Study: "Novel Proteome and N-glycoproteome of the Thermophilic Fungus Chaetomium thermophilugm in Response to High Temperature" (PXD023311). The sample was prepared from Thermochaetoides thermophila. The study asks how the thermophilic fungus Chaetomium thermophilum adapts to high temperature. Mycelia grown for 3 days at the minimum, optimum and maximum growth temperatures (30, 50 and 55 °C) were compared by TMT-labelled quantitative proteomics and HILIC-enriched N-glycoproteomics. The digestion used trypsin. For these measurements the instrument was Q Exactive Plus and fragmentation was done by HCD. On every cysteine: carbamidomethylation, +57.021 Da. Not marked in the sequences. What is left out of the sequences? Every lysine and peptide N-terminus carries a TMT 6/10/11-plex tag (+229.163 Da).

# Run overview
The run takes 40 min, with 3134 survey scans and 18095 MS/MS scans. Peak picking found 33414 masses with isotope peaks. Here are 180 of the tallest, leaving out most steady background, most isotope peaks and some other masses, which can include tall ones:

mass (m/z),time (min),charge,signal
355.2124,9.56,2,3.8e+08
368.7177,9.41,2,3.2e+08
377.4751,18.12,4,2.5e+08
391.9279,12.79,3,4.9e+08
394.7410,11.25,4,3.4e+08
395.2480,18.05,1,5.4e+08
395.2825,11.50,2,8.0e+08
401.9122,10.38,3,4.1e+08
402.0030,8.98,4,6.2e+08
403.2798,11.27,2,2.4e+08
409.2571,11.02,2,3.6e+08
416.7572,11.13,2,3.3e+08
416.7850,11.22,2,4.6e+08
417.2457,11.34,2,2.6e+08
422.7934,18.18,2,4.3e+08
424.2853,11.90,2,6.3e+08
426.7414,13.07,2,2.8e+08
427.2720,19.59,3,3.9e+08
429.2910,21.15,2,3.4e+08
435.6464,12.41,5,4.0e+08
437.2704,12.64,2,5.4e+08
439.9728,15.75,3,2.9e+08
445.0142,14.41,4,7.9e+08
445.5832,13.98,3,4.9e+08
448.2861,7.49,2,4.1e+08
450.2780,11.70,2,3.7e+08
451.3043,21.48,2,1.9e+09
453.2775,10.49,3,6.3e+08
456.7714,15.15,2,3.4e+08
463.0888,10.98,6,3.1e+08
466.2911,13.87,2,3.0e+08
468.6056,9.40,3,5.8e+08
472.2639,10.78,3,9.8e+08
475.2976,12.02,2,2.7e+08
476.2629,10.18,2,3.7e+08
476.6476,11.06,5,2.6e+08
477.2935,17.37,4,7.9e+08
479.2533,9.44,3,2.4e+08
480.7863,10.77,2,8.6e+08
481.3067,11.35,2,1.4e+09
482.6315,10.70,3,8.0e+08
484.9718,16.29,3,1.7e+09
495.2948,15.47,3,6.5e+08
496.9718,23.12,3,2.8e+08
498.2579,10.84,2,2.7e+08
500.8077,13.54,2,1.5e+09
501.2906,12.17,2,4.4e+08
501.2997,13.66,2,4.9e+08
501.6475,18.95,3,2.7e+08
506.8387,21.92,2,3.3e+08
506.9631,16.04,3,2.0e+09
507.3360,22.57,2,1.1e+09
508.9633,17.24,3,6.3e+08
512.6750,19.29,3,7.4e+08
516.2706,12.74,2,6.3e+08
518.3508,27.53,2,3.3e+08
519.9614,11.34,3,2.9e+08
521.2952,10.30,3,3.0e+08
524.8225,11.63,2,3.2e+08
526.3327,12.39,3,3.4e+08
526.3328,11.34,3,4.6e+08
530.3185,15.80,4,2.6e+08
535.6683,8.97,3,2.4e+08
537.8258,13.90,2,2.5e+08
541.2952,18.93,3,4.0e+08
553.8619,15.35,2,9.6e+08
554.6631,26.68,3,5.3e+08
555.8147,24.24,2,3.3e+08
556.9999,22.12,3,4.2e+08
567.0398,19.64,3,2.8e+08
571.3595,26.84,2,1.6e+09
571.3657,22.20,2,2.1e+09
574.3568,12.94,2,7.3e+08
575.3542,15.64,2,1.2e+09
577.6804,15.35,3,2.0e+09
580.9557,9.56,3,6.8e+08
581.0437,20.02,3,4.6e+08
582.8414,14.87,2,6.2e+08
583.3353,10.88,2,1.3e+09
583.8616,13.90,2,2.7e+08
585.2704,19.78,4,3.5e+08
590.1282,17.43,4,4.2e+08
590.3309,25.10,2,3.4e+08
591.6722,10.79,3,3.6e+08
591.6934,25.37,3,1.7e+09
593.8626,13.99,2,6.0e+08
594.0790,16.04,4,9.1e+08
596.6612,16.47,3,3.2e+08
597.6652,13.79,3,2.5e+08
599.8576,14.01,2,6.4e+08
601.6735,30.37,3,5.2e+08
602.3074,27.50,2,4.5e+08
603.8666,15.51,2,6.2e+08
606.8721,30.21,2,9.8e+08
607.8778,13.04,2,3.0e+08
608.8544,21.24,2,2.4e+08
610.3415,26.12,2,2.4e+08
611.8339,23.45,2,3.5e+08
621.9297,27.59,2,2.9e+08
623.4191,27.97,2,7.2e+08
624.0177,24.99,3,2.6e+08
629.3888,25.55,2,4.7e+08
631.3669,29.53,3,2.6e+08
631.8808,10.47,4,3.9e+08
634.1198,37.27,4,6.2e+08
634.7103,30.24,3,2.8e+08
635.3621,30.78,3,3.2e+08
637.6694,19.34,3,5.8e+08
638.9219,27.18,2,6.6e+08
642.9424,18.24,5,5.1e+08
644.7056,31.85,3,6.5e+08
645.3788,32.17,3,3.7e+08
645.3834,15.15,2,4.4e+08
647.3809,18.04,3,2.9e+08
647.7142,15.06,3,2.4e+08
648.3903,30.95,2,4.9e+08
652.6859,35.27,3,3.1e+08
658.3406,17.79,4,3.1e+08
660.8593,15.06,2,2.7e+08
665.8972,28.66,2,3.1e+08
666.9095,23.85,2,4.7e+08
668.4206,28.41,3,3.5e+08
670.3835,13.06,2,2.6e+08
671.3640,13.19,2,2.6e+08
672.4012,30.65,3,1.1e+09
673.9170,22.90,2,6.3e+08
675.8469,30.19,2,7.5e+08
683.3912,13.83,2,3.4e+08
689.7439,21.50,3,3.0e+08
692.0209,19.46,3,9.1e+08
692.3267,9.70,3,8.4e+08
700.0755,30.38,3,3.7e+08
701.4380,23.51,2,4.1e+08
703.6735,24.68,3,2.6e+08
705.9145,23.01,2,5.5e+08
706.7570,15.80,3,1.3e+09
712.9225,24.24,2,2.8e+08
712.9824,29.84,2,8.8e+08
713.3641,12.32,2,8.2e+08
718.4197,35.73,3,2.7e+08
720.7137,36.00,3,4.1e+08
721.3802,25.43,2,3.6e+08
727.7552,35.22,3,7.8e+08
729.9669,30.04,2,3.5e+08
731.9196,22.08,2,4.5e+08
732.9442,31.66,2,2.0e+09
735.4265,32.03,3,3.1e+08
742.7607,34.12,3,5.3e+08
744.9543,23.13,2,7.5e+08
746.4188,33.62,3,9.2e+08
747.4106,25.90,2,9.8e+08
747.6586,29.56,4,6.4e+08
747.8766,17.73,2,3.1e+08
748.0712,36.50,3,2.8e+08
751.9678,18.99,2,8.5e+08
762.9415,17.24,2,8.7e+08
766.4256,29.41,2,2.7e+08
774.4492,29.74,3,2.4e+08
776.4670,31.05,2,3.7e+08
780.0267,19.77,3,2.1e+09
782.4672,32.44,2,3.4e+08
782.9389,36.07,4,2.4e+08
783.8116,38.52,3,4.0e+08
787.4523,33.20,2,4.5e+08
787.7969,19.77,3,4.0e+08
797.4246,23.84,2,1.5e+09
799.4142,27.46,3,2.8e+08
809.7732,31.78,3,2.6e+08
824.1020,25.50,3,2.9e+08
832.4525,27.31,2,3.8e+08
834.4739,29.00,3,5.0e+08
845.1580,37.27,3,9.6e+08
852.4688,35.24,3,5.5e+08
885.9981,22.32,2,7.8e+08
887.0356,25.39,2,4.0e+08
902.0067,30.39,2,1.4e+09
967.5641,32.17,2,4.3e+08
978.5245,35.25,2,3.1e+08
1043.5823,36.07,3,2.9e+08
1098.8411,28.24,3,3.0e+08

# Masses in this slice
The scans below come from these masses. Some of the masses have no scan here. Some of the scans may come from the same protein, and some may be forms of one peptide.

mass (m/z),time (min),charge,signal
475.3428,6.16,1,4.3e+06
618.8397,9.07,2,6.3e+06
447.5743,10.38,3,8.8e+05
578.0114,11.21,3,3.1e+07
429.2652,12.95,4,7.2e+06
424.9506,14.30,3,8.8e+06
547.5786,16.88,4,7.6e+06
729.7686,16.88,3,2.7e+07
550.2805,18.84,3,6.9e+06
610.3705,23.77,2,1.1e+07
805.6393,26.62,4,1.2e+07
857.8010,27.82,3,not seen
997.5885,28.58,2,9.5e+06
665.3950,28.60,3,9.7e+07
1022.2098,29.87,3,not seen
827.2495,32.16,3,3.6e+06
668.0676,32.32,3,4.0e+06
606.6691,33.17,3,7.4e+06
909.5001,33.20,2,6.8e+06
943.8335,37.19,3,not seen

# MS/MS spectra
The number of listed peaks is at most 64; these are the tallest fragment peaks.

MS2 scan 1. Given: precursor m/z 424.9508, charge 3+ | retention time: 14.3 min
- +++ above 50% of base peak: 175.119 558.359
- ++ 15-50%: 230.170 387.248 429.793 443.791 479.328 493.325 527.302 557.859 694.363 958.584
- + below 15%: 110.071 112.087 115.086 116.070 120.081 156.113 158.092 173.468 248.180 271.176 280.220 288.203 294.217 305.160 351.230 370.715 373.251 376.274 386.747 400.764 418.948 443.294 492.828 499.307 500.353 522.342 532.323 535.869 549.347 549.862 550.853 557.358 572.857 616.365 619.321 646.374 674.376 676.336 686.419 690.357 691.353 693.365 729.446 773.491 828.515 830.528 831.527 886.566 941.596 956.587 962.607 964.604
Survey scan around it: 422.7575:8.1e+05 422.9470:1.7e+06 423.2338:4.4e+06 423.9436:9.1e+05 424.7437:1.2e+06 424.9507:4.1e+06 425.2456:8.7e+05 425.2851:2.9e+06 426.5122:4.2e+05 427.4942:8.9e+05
Top hit: KGEIVLR
Probability correct: 0.95
Protein: MoaB/Mog domain-containing protein (CTHT_0034580, G0S6E0, Chaetomium thermophilum)
Assigned peaks: 112.09 -> immonium R-NH3, 158.09 -> y1-NH3, 175.12 -> y1, 230.17 -> tag ion, 271.18 -> y2-NH3, 288.20 -> y2, 294.22 -> b1++, 387.25 -> b3++, 418.95 -> prec-H2O+++, 443.79 -> b4++, 493.33 -> b5++, 500.35 -> y4, 549.86 -> b6++, 686.42 -> y6, 773.49 -> b3, 886.57 -> b4

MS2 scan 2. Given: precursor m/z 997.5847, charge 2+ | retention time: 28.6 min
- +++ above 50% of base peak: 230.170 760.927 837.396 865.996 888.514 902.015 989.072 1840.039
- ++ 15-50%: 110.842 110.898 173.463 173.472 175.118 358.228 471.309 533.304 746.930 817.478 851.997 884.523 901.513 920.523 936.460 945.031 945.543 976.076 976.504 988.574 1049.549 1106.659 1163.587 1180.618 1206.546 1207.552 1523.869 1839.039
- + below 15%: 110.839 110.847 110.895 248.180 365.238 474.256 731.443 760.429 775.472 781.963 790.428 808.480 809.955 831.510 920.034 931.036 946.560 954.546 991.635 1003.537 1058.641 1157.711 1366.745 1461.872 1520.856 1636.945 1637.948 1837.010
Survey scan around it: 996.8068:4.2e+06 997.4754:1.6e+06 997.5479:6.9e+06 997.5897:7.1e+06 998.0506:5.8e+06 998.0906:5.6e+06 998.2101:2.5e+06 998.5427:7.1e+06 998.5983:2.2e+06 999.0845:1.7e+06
Top hit: QIYKDIIETAVSR
Probability correct: 0.99
Protein: NAD-specific glutamate dehydrogenase (CTHT_0027020, G0S6V6, Chaetomium thermophilum)
Assigned peaks: 175.12 -> y1, 230.17 -> tag ion, 358.23 -> b1, 471.31 -> b2, 533.30 -> y5, 731.44 -> b8++, 781.96 -> b9++, 808.48 -> b10-H2O++, 817.48 -> b10++, 888.51 -> y8, 902.02 -> b12-NH3++, 988.57 -> prec-H2O++, 989.07 -> prec-NH3++, 991.64 -> b4, 1003.54 -> y9, 1106.66 -> b5, 1461.87 -> b8, 1523.87 -> y11, 1636.95 -> y12, 1637.95 -> y12 M+1

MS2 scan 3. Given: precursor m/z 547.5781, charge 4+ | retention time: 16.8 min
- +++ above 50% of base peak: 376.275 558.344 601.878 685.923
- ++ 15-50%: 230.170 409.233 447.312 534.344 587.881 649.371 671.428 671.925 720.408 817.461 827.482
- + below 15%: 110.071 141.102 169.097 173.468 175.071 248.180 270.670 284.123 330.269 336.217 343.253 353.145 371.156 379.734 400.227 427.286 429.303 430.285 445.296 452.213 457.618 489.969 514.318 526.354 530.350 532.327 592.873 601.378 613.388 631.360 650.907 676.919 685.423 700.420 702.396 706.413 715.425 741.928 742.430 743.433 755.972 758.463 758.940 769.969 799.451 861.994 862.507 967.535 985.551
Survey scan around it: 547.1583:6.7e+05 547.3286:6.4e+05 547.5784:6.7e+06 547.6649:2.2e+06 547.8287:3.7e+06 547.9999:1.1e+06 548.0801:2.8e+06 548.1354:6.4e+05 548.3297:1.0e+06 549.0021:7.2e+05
Top hit: LSQLSSKPAPADSAK
Probability correct: 0.99
Protein: Uncharacterized protein (CTHT_0034390, G0S669, Chaetomium thermophilum)
Assigned peaks: 141.10 -> internal-PA-CO, 169.10 -> internal-PA, 175.07 -> internal-SS, 230.17 -> tag ion, 284.12 -> internal-PAD, 343.25 -> b1, 371.16 -> internal-PADS, 376.28 -> y1, 400.23 -> y6-H2O++, 409.23 -> y6++, 427.29 -> internal-SK-H2O, 429.30 -> y2-H2O, 430.29 -> b2, 445.30 -> internal-SK, 447.31 -> y2, 452.21 -> internal-PAPAD, 514.32 -> internal-SSK-H2O, 526.35 -> internal-KPA, 530.35 -> a3, 532.33 -> internal-SSK, 534.34 -> y3, 558.34 -> b3, 592.87 -> b7-H2O++, 601.88 -> b7++, 613.39 -> internal-SKPA, 631.36 -> y4-H2O, 649.37 -> y4, 671.43 -> b4, 676.92 -> b9-H2O++, 685.92 -> b9++, 702.40 -> y5-H2O, 706.41 -> y10-H2O++, 715.43 -> y10++, 720.41 -> y5, 758.46 -> b5, 758.94 -> y11++, 769.97 -> b11++, 799.45 -> y6-H2O, 817.46 -> y6, 827.48 -> b12++, 861.99 -> b13-H2O++, 967.54 -> y8-H2O, 985.55 -> y8

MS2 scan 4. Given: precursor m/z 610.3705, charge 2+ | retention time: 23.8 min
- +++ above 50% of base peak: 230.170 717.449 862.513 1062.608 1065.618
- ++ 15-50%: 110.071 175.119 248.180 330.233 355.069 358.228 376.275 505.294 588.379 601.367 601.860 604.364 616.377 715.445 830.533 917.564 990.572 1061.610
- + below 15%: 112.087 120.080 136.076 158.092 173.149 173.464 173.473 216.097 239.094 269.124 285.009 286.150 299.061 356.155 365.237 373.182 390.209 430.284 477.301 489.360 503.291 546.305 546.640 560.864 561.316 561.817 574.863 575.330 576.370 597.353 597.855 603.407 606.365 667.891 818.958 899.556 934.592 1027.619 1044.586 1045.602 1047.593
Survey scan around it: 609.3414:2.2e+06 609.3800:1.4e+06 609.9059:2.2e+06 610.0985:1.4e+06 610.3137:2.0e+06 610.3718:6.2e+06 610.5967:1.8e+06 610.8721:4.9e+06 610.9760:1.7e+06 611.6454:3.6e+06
Top hit: QFVLLSQR
Probability correct: 0.99
Protein: Uncharacterized protein (CTHT_0055120, G0SBX3, Chaetomium thermophilum)
Assigned peaks: 112.09 -> immonium R-NH3, 120.08 -> immonium F, 158.09 -> y1-NH3, 175.12 -> y1, 216.10 -> internal-SQ, 230.17 -> tag ion, 286.15 -> y2-NH3, 330.23 -> a1, 358.23 -> b1, 373.18 -> y3-NH3, 390.21 -> y3, 477.30 -> a2, 503.29 -> y4, 505.29 -> b2, 576.37 -> a3, 601.37 -> prec-H2O++, 601.86 -> prec-NH3++, 604.36 -> b3, 616.38 -> y5, 715.45 -> y6, 717.45 -> b4, 830.53 -> b5, 862.51 -> y7, 899.56 -> b6-H2O, 917.56 -> b6, 1027.62 -> b7-H2O

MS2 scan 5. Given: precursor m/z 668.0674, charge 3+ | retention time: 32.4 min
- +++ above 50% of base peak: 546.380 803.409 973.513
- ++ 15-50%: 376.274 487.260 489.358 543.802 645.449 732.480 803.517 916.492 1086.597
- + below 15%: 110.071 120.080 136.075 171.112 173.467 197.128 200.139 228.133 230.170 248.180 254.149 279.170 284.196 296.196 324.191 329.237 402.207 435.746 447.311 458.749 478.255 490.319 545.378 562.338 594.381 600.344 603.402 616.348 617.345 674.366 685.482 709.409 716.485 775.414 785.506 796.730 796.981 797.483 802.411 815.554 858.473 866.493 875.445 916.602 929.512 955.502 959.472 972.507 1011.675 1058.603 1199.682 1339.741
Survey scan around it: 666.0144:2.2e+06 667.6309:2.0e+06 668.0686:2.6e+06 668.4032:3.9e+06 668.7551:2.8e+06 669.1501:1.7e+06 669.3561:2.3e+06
Top hit: VSSGGGEIGLLASVGIK
Probability correct: 0.99
Protein: MoaB/Mog domain-containing protein (CTHT_0034580, G0S6E0, Chaetomium thermophilum)
Assigned peaks: 171.11 -> internal-IG, 230.17 -> tag ion, 284.20 -> internal-IGL, 329.24 -> b1, 376.27 -> y1, 489.36 -> y2, 546.38 -> y3, 617.35 -> b5, 645.45 -> y4, 674.37 -> b6, 732.48 -> y5, 775.41 -> a7, 785.51 -> y6-H2O, 803.41 -> b7, 803.52 -> y6, 916.49 -> b8, 916.60 -> y7, 955.50 -> b9-H2O, 973.51 -> b9, 1011.68 -> y8-H2O, 1058.60 -> a10, 1086.60 -> b10, 1199.68 -> b11, 1339.74 -> b13-H2O

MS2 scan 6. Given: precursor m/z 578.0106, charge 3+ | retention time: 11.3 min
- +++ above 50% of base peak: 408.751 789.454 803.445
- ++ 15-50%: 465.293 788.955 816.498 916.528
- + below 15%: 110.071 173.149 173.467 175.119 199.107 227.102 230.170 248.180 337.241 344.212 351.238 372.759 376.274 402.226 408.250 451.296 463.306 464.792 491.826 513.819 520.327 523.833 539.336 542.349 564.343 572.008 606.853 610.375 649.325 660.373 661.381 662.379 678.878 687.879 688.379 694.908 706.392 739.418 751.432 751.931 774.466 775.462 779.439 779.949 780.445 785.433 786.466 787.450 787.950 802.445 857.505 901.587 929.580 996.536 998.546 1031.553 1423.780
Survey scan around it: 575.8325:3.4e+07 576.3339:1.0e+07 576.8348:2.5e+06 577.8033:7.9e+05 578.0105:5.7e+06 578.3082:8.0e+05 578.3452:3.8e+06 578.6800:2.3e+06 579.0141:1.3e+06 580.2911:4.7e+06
Top hit: NKDIPEGGSK
Probability correct: 0.99
Protein: NAD-specific glutamate dehydrogenase (CTHT_0027020, G0S6V6, Chaetomium thermophilum)
Assigned peaks: 199.11 -> internal-PE-CO, 227.10 -> internal-PE, 230.17 -> tag ion, 344.21 -> b1, 351.24 -> b2++, 376.27 -> y1, 402.23 -> y6++, 408.75 -> b3++, 463.31 -> y2, 465.29 -> b4++, 513.82 -> b5++, 520.33 -> y3, 572.01 -> prec-H2O+++, 606.85 -> b7++, 678.88 -> b9++, 688.38 -> y5-H2O, 694.91 -> y9++, 706.39 -> y5, 785.43 -> y6-H2O, 803.45 -> y6, 816.50 -> b3, 901.59 -> a4, 916.53 -> y7, 929.58 -> b4, 1031.55 -> y8

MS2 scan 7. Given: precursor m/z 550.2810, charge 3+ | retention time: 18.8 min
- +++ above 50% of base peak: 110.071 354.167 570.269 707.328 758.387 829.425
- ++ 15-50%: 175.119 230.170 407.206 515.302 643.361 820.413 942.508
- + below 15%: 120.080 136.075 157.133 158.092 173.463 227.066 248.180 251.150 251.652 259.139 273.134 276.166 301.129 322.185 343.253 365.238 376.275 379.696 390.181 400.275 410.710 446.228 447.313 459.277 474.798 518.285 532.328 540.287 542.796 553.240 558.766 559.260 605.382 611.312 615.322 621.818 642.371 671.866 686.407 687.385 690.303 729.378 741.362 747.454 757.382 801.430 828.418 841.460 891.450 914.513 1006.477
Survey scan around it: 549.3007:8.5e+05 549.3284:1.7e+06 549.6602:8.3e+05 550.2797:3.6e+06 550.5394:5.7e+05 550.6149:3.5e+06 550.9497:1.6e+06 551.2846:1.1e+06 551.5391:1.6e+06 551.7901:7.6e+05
Top hit: no peptide assigned

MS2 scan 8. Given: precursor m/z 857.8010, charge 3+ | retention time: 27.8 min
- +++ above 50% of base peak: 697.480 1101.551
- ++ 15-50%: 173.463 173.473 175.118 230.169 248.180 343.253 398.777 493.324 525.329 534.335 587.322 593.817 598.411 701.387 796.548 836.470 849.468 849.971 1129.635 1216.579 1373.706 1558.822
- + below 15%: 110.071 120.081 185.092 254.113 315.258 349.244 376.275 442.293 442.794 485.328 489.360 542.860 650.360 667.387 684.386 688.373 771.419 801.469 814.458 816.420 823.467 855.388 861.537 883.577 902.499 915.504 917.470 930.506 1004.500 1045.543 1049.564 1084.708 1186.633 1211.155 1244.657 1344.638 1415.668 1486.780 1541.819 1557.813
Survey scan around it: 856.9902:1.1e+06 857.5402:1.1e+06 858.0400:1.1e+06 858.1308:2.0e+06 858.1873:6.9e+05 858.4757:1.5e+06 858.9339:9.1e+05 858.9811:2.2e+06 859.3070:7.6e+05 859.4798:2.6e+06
Top hit: AAILVVSTTAAQDPSTDAAEAALR
Probability correct: 0.99
Protein: MoaB/Mog domain-containing protein (CTHT_0034580, G0S6E0, Chaetomium thermophilum)
Assigned peaks: 175.12 -> y1, 230.17 -> tag ion, 485.33 -> b3, 598.41 -> b4, 697.48 -> b5, 701.39 -> y7, 796.55 -> b6, 816.42 -> y8, 883.58 -> b7, 917.47 -> y9, 1004.50 -> y10, 1101.55 -> y11, 1216.58 -> y12, 1344.64 -> y13, 1415.67 -> y14

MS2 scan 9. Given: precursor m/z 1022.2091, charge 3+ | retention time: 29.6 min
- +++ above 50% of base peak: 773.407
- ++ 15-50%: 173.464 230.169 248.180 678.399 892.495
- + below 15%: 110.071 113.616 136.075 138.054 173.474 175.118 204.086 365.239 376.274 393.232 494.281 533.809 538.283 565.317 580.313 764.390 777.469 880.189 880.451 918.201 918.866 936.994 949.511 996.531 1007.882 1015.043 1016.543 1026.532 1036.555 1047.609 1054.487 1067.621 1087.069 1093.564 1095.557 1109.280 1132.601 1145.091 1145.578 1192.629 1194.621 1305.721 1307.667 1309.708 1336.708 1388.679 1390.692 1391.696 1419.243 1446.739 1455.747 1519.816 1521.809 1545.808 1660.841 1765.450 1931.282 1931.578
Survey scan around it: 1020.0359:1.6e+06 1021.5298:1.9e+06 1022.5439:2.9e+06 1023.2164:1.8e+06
Top hit: YTAIVDGSGVLVDPN[-17.0265]GIDKEELYR
Probability correct: 0.70
Protein: NAD-specific glutamate dehydrogenase (CTHT_0027020, G0S6V6, Chaetomium thermophilum), if the peptide is right
Assigned peaks: 136.08 -> immonium Y, 175.12 -> y1, 230.17 -> tag ion, 365.24 -> a1, 393.23 -> b1, 494.28 -> b2, 533.81 -> y6++, 565.32 -> b3, 580.31 -> y4, 678.40 -> b4, 764.39 -> y11-H2O++, 773.41 -> y11++, 777.47 -> b5, 880.45 -> y13++, 892.50 -> b6, 936.99 -> y14++, 949.51 -> b7, 1015.04 -> y16++, 1016.54 -> prec-NH3+++, 1036.56 -> b8, 1087.07 -> y18++, 1093.56 -> b9, 1192.63 -> b10, 1305.72 -> b11, 1307.67 -> b21++, 1336.71 -> y23++, 1519.82 -> b13, 1545.81 -> y11, 1660.84 -> y12

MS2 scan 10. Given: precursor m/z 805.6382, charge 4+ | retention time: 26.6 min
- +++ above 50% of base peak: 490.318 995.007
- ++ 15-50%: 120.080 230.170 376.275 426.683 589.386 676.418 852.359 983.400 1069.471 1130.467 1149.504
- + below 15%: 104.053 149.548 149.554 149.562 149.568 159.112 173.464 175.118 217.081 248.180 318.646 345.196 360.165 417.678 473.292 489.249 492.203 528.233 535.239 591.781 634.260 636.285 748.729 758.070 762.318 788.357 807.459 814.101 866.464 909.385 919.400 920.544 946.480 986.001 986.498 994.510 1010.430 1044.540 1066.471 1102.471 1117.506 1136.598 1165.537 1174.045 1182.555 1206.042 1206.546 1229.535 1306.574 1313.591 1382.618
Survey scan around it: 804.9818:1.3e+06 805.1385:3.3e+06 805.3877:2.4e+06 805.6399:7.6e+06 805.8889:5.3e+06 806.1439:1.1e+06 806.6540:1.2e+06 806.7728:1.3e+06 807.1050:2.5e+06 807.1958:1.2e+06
Top hit: DSGM[+15.9949]TDMFVPCGGRPESIDLMSVNK selected as M+2
Probability correct: 0.99
Protein: NAD-specific glutamate dehydrogenase (CTHT_0027020, G0S6V6, Chaetomium thermophilum)
Assigned peaks: 104.05 -> immonium M, 120.08 -> immonium F, 217.08 -> internal-TD, 230.17 -> tag ion, 345.20 -> b1, 376.28 -> y1, 473.29 -> y2-NH3, 489.25 -> b3, 490.32 -> y2, 528.23 -> internal-PCGGR, 589.39 -> y3, 636.29 -> b4, 676.42 -> y4, 788.36 -> b6-CH4SO, 807.46 -> y5, 852.36 -> b6, 866.46 -> y14++, 919.40 -> b7-CH4SO, 920.54 -> y6, 946.48 -> y15++, 983.40 -> b7, 986.00 -> y16-H2O++, 986.50 -> y16-NH3++, 995.01 -> y16++, 1044.54 -> y17++, 1066.47 -> b8-CH4SO, 1102.47 -> a8, 1130.47 -> b8, 1149.50 -> b19++, 1165.54 -> b9-CH4SO, 1206.04 -> b20++, 1206.55 -> b20++ M+1, 1229.54 -> b9, 1306.57 -> b22-NH3++

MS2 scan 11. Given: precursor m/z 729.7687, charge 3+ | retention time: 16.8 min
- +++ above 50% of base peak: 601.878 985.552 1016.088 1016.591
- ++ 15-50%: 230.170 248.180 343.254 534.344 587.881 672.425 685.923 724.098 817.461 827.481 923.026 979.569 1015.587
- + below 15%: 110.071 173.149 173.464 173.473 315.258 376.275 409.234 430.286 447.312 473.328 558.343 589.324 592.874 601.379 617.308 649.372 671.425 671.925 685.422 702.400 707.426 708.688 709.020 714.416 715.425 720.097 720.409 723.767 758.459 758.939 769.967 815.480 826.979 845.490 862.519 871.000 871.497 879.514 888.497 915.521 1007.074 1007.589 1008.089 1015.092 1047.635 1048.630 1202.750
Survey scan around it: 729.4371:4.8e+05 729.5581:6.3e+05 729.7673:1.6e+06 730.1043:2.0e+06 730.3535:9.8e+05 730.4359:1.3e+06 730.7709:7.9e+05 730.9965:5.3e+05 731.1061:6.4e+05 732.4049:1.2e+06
The same neutral mass as scan 3, at another charge and at about the same time. Shared peaks include scan 3's y3, y4, y5, y6, y6++, y8, y10++ and y11++.
Top hit: LSQLSSKPAPADSAK
Probability correct: 0.99
Protein: Uncharacterized protein (CTHT_0034390, G0S669, Chaetomium thermophilum)
Assigned peaks: 230.17 -> tag ion, 315.26 -> a1, 343.25 -> b1, 376.28 -> y1, 409.23 -> y6++, 430.29 -> b2, 447.31 -> y2, 534.34 -> y3, 558.34 -> b3, 592.87 -> b7-H2O++, 601.88 -> b7++, 649.37 -> y4, 671.43 -> b4, 685.92 -> b9++, 702.40 -> y5-H2O, 715.43 -> y10++, 720.41 -> y5, 723.77 -> prec-H2O+++, 724.10 -> prec-NH3+++, 758.46 -> b5, 758.94 -> y11++, 769.97 -> b11++, 815.48 -> y12++, 817.46 -> y6, 827.48 -> b12++, 845.49 -> b6, 871.00 -> b13++, 871.50 -> b13++ M+1, 879.51 -> y13++, 888.50 -> y7, 923.03 -> y14++, 985.55 -> y8, 1202.75 -> b7

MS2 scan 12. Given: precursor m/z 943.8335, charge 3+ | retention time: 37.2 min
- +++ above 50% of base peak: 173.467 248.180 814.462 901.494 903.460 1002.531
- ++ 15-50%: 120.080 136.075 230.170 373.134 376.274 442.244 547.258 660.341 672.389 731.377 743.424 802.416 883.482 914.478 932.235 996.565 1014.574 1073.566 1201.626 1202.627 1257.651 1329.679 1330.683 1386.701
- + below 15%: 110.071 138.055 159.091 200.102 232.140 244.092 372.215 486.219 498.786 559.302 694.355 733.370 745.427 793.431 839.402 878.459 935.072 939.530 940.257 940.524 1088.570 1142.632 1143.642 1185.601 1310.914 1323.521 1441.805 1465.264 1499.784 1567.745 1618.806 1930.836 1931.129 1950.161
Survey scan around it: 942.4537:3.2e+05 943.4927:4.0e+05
Top hit: QSNIAASIQDEIQQAVTAALNSNGR selected as M+1
Probability correct: 0.90
Protein: Uncharacterized protein (CTHT_0055120, G0SBX3, Chaetomium thermophilum)
Assigned peaks: 200.10 -> internal-QA, 230.17 -> tag ion, 232.14 -> y2, 244.09 -> internal-QD, 373.13 -> internal-QDE, 486.22 -> internal-IQDE, 547.26 -> y5, 559.30 -> b3, 660.34 -> y6, 672.39 -> b4, 731.38 -> y7, 743.42 -> b5, 802.42 -> y8, 814.46 -> b6, 883.48 -> b7-H2O, 901.49 -> b7, 903.46 -> y9, 996.57 -> b8-H2O, 1002.53 -> y10, 1014.57 -> b8, 1073.57 -> y11, 1142.63 -> b9, 1143.64 -> b9 M+1, 1201.63 -> y12, 1202.63 -> y12 M+1, 1257.65 -> b10, 1329.68 -> y13, 1330.68 -> y13 M+1, 1386.70 -> b11, 1499.78 -> b12

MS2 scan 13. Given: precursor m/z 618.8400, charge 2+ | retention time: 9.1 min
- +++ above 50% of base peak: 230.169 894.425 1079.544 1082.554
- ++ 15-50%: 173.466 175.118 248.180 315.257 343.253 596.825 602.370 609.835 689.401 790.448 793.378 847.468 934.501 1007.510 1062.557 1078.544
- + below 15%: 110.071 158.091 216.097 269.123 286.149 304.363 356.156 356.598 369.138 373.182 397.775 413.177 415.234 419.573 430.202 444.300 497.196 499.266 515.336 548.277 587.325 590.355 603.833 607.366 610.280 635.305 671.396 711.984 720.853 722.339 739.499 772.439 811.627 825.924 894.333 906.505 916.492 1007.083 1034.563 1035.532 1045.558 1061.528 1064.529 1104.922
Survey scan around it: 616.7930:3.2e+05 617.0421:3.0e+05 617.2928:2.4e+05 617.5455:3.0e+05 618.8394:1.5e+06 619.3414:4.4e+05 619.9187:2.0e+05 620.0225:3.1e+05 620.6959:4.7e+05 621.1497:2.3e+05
Top hit: LTASSTGSQR
Probability correct: 0.99
Protein: MoaB/Mog domain-containing protein (CTHT_0034580, G0S6E0, Chaetomium thermophilum)
Assigned peaks: 158.09 -> y1-NH3, 175.12 -> y1, 216.10 -> internal-SQ, 230.17 -> tag ion, 286.15 -> y2-NH3, 315.26 -> a1, 343.25 -> b1, 373.18 -> y3-NH3, 430.20 -> y4-NH3, 444.30 -> b2, 515.34 -> b3, 548.28 -> y5, 602.37 -> b4, 609.84 -> prec-H2O++, 635.31 -> y6, 671.40 -> b5-H2O, 689.40 -> b5, 722.34 -> y7, 772.44 -> b6-H2O, 790.45 -> b6, 793.38 -> y8, 847.47 -> b7, 894.43 -> y9, 906.51 -> a8, 916.49 -> b8-H2O, 934.50 -> b8, 1034.56 -> a9, 1062.56 -> b9

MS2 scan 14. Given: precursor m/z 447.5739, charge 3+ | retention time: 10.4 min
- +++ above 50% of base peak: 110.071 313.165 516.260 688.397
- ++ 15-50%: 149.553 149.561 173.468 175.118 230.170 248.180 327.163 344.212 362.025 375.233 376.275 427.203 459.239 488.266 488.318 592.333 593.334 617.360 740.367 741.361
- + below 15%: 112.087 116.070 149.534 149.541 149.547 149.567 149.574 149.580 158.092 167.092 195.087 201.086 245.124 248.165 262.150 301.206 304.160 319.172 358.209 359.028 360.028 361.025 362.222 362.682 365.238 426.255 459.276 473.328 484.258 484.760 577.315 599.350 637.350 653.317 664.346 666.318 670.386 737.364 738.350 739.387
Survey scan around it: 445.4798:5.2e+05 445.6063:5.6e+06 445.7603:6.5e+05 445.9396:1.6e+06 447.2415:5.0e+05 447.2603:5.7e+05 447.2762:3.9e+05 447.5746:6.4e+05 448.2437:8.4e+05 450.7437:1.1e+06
Top hit: NN[+0.9840]GHAEILSR
Probability correct: 0.99
Protein: NAD-specific glutamate dehydrogenase (CTHT_0027020, G0S6V6, Chaetomium thermophilum)
Assigned peaks: 110.07 -> immonium H, 112.09 -> immonium R-NH3, 158.09 -> y1-NH3, 167.09 -> internal-GH-CO, 175.12 -> y1, 195.09 -> internal-GH, 201.09 -> internal-AE, 230.17 -> tag ion, 245.12 -> y2-NH3, 262.15 -> y2, 327.16 -> b4++, 344.21 -> b1, 358.21 -> y3-NH3, 362.68 -> b5++, 375.23 -> y3, 427.20 -> b6++, 459.24 -> b2, 488.27 -> a3, 488.32 -> y4, 516.26 -> b3, 599.35 -> y5-H2O, 617.36 -> y5, 653.32 -> b4, 670.39 -> y6-H2O, 688.40 -> y6

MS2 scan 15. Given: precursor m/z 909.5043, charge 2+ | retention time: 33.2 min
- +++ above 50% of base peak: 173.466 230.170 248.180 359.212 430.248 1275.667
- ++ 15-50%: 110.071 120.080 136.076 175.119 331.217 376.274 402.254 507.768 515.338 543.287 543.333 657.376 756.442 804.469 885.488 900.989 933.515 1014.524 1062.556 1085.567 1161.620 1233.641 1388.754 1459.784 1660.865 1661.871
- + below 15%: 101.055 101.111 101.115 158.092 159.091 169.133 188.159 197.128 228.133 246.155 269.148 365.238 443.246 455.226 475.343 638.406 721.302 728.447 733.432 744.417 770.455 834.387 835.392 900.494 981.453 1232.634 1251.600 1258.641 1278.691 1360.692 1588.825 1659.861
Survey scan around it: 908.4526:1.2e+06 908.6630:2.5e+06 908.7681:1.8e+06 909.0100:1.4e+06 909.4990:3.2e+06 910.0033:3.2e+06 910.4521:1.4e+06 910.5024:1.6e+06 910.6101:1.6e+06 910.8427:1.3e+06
Top hit: EAINVEEAFQVIAR
Probability correct: 0.99
Protein: Rab small monomeric GTPase-like protein (CTHT_0065990, G0SGE1, Chaetomium thermophilum)
Assigned peaks: 120.08 -> immonium F, 158.09 -> y1-NH3, 175.12 -> y1, 228.13 -> internal-IN, 230.17 -> tag ion, 246.16 -> y2, 331.22 -> a1, 359.21 -> b1, 402.25 -> a2, 430.25 -> b2, 515.34 -> a3, 543.33 -> b3, 657.38 -> b4, 728.45 -> a5, 733.43 -> y6, 756.44 -> b5, 804.47 -> y7, 885.49 -> b6, 900.49 -> prec-H2O++, 900.99 -> prec-NH3++, 933.52 -> y8, 1014.52 -> b7, 1062.56 -> y9, 1085.57 -> b8, 1161.62 -> y10, 1232.63 -> b9, 1233.64 -> b9 M+1, 1258.64 -> y11-NH3, 1275.67 -> y11, 1360.69 -> b10, 1388.75 -> y12

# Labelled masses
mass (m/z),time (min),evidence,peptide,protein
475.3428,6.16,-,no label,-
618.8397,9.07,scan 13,LTASSTGSQR,MoaB/Mog domain-containing protein (G0S6E0)
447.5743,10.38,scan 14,NN[+0.9840]GHAEILSR,NAD-specific glutamate dehydrogenase (G0S6V6)
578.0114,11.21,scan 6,NKDIPEGGSK,NAD-specific glutamate dehydrogenase (G0S6V6)
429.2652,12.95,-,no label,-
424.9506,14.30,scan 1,KGEIVLR,MoaB/Mog domain-containing protein (G0S6E0)
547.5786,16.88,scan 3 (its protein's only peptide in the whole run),LSQLSSKPAPADSAK,Uncharacterized protein (G0S669) (rests on one peptide)
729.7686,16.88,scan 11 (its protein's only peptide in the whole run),LSQLSSKPAPADSAK,Uncharacterized protein (G0S669) (rests on one peptide)
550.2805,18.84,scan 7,no label,-
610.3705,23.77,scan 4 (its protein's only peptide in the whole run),QFVLLSQR,Uncharacterized protein (G0SBX3) (rests on one peptide)
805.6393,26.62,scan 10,DSGM[+15.9949]TDMFVPCGGRPESIDLMSVNK selected as M+2,NAD-specific glutamate dehydrogenase (G0S6V6)
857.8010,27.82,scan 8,AAILVVSTTAAQDPSTDAAEAALR,MoaB/Mog domain-containing protein (G0S6E0)
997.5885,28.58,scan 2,QIYKDIIETAVSR,NAD-specific glutamate dehydrogenase (G0S6V6)
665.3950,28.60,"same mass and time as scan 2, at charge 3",QIYKDIIETAVSR,NAD-specific glutamate dehydrogenase (G0S6V6)
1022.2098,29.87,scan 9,YTAIVDGSGVLVDPN[-17.0265]GIDKEELYR (uncertain),"NAD-specific glutamate dehydrogenase (G0S6V6), if the peptide is right"
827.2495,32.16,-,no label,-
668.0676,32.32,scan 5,VSSGGGEIGLLASVGIK,MoaB/Mog domain-containing protein (G0S6E0)
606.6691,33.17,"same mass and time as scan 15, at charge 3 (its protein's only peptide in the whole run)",EAINVEEAFQVIAR,Rab small monomeric GTPase-like protein (G0SGE1) (rests on one peptide)
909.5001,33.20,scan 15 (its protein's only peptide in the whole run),EAINVEEAFQVIAR,Rab small monomeric GTPase-like protein (G0SGE1) (rests on one peptide)
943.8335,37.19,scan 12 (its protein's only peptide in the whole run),QSNIAASIQDEIQQAVTAALNSNGR selected as M+1,Uncharacterized protein (G0SBX3) (rests on one peptide)

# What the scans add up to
- Scans 1, 5, 8 and 13: 4 peptides of MoaB/Mog domain-containing protein (CTHT_0034580, G0S6E0, Chaetomium thermophilum). These scans cover residues 11-34, 412-418, 423-439 and 642-651 of its 693 residues.
- Scans 2, 6, 10 and 14: 4 peptides of NAD-specific glutamate dehydrogenase (CTHT_0027020, G0S6V6, Chaetomium thermophilum). These scans cover residues 290-302, 448-457, 637-646 and 866-890 of its 1103 residues. Scan 9 may belong here too.
- Scans 4 and 12: 2 peptides of Uncharacterized protein (CTHT_0055120, G0SBX3, Chaetomium thermophilum). These scans cover residues 752-776 and 805-812 of its 1077 residues.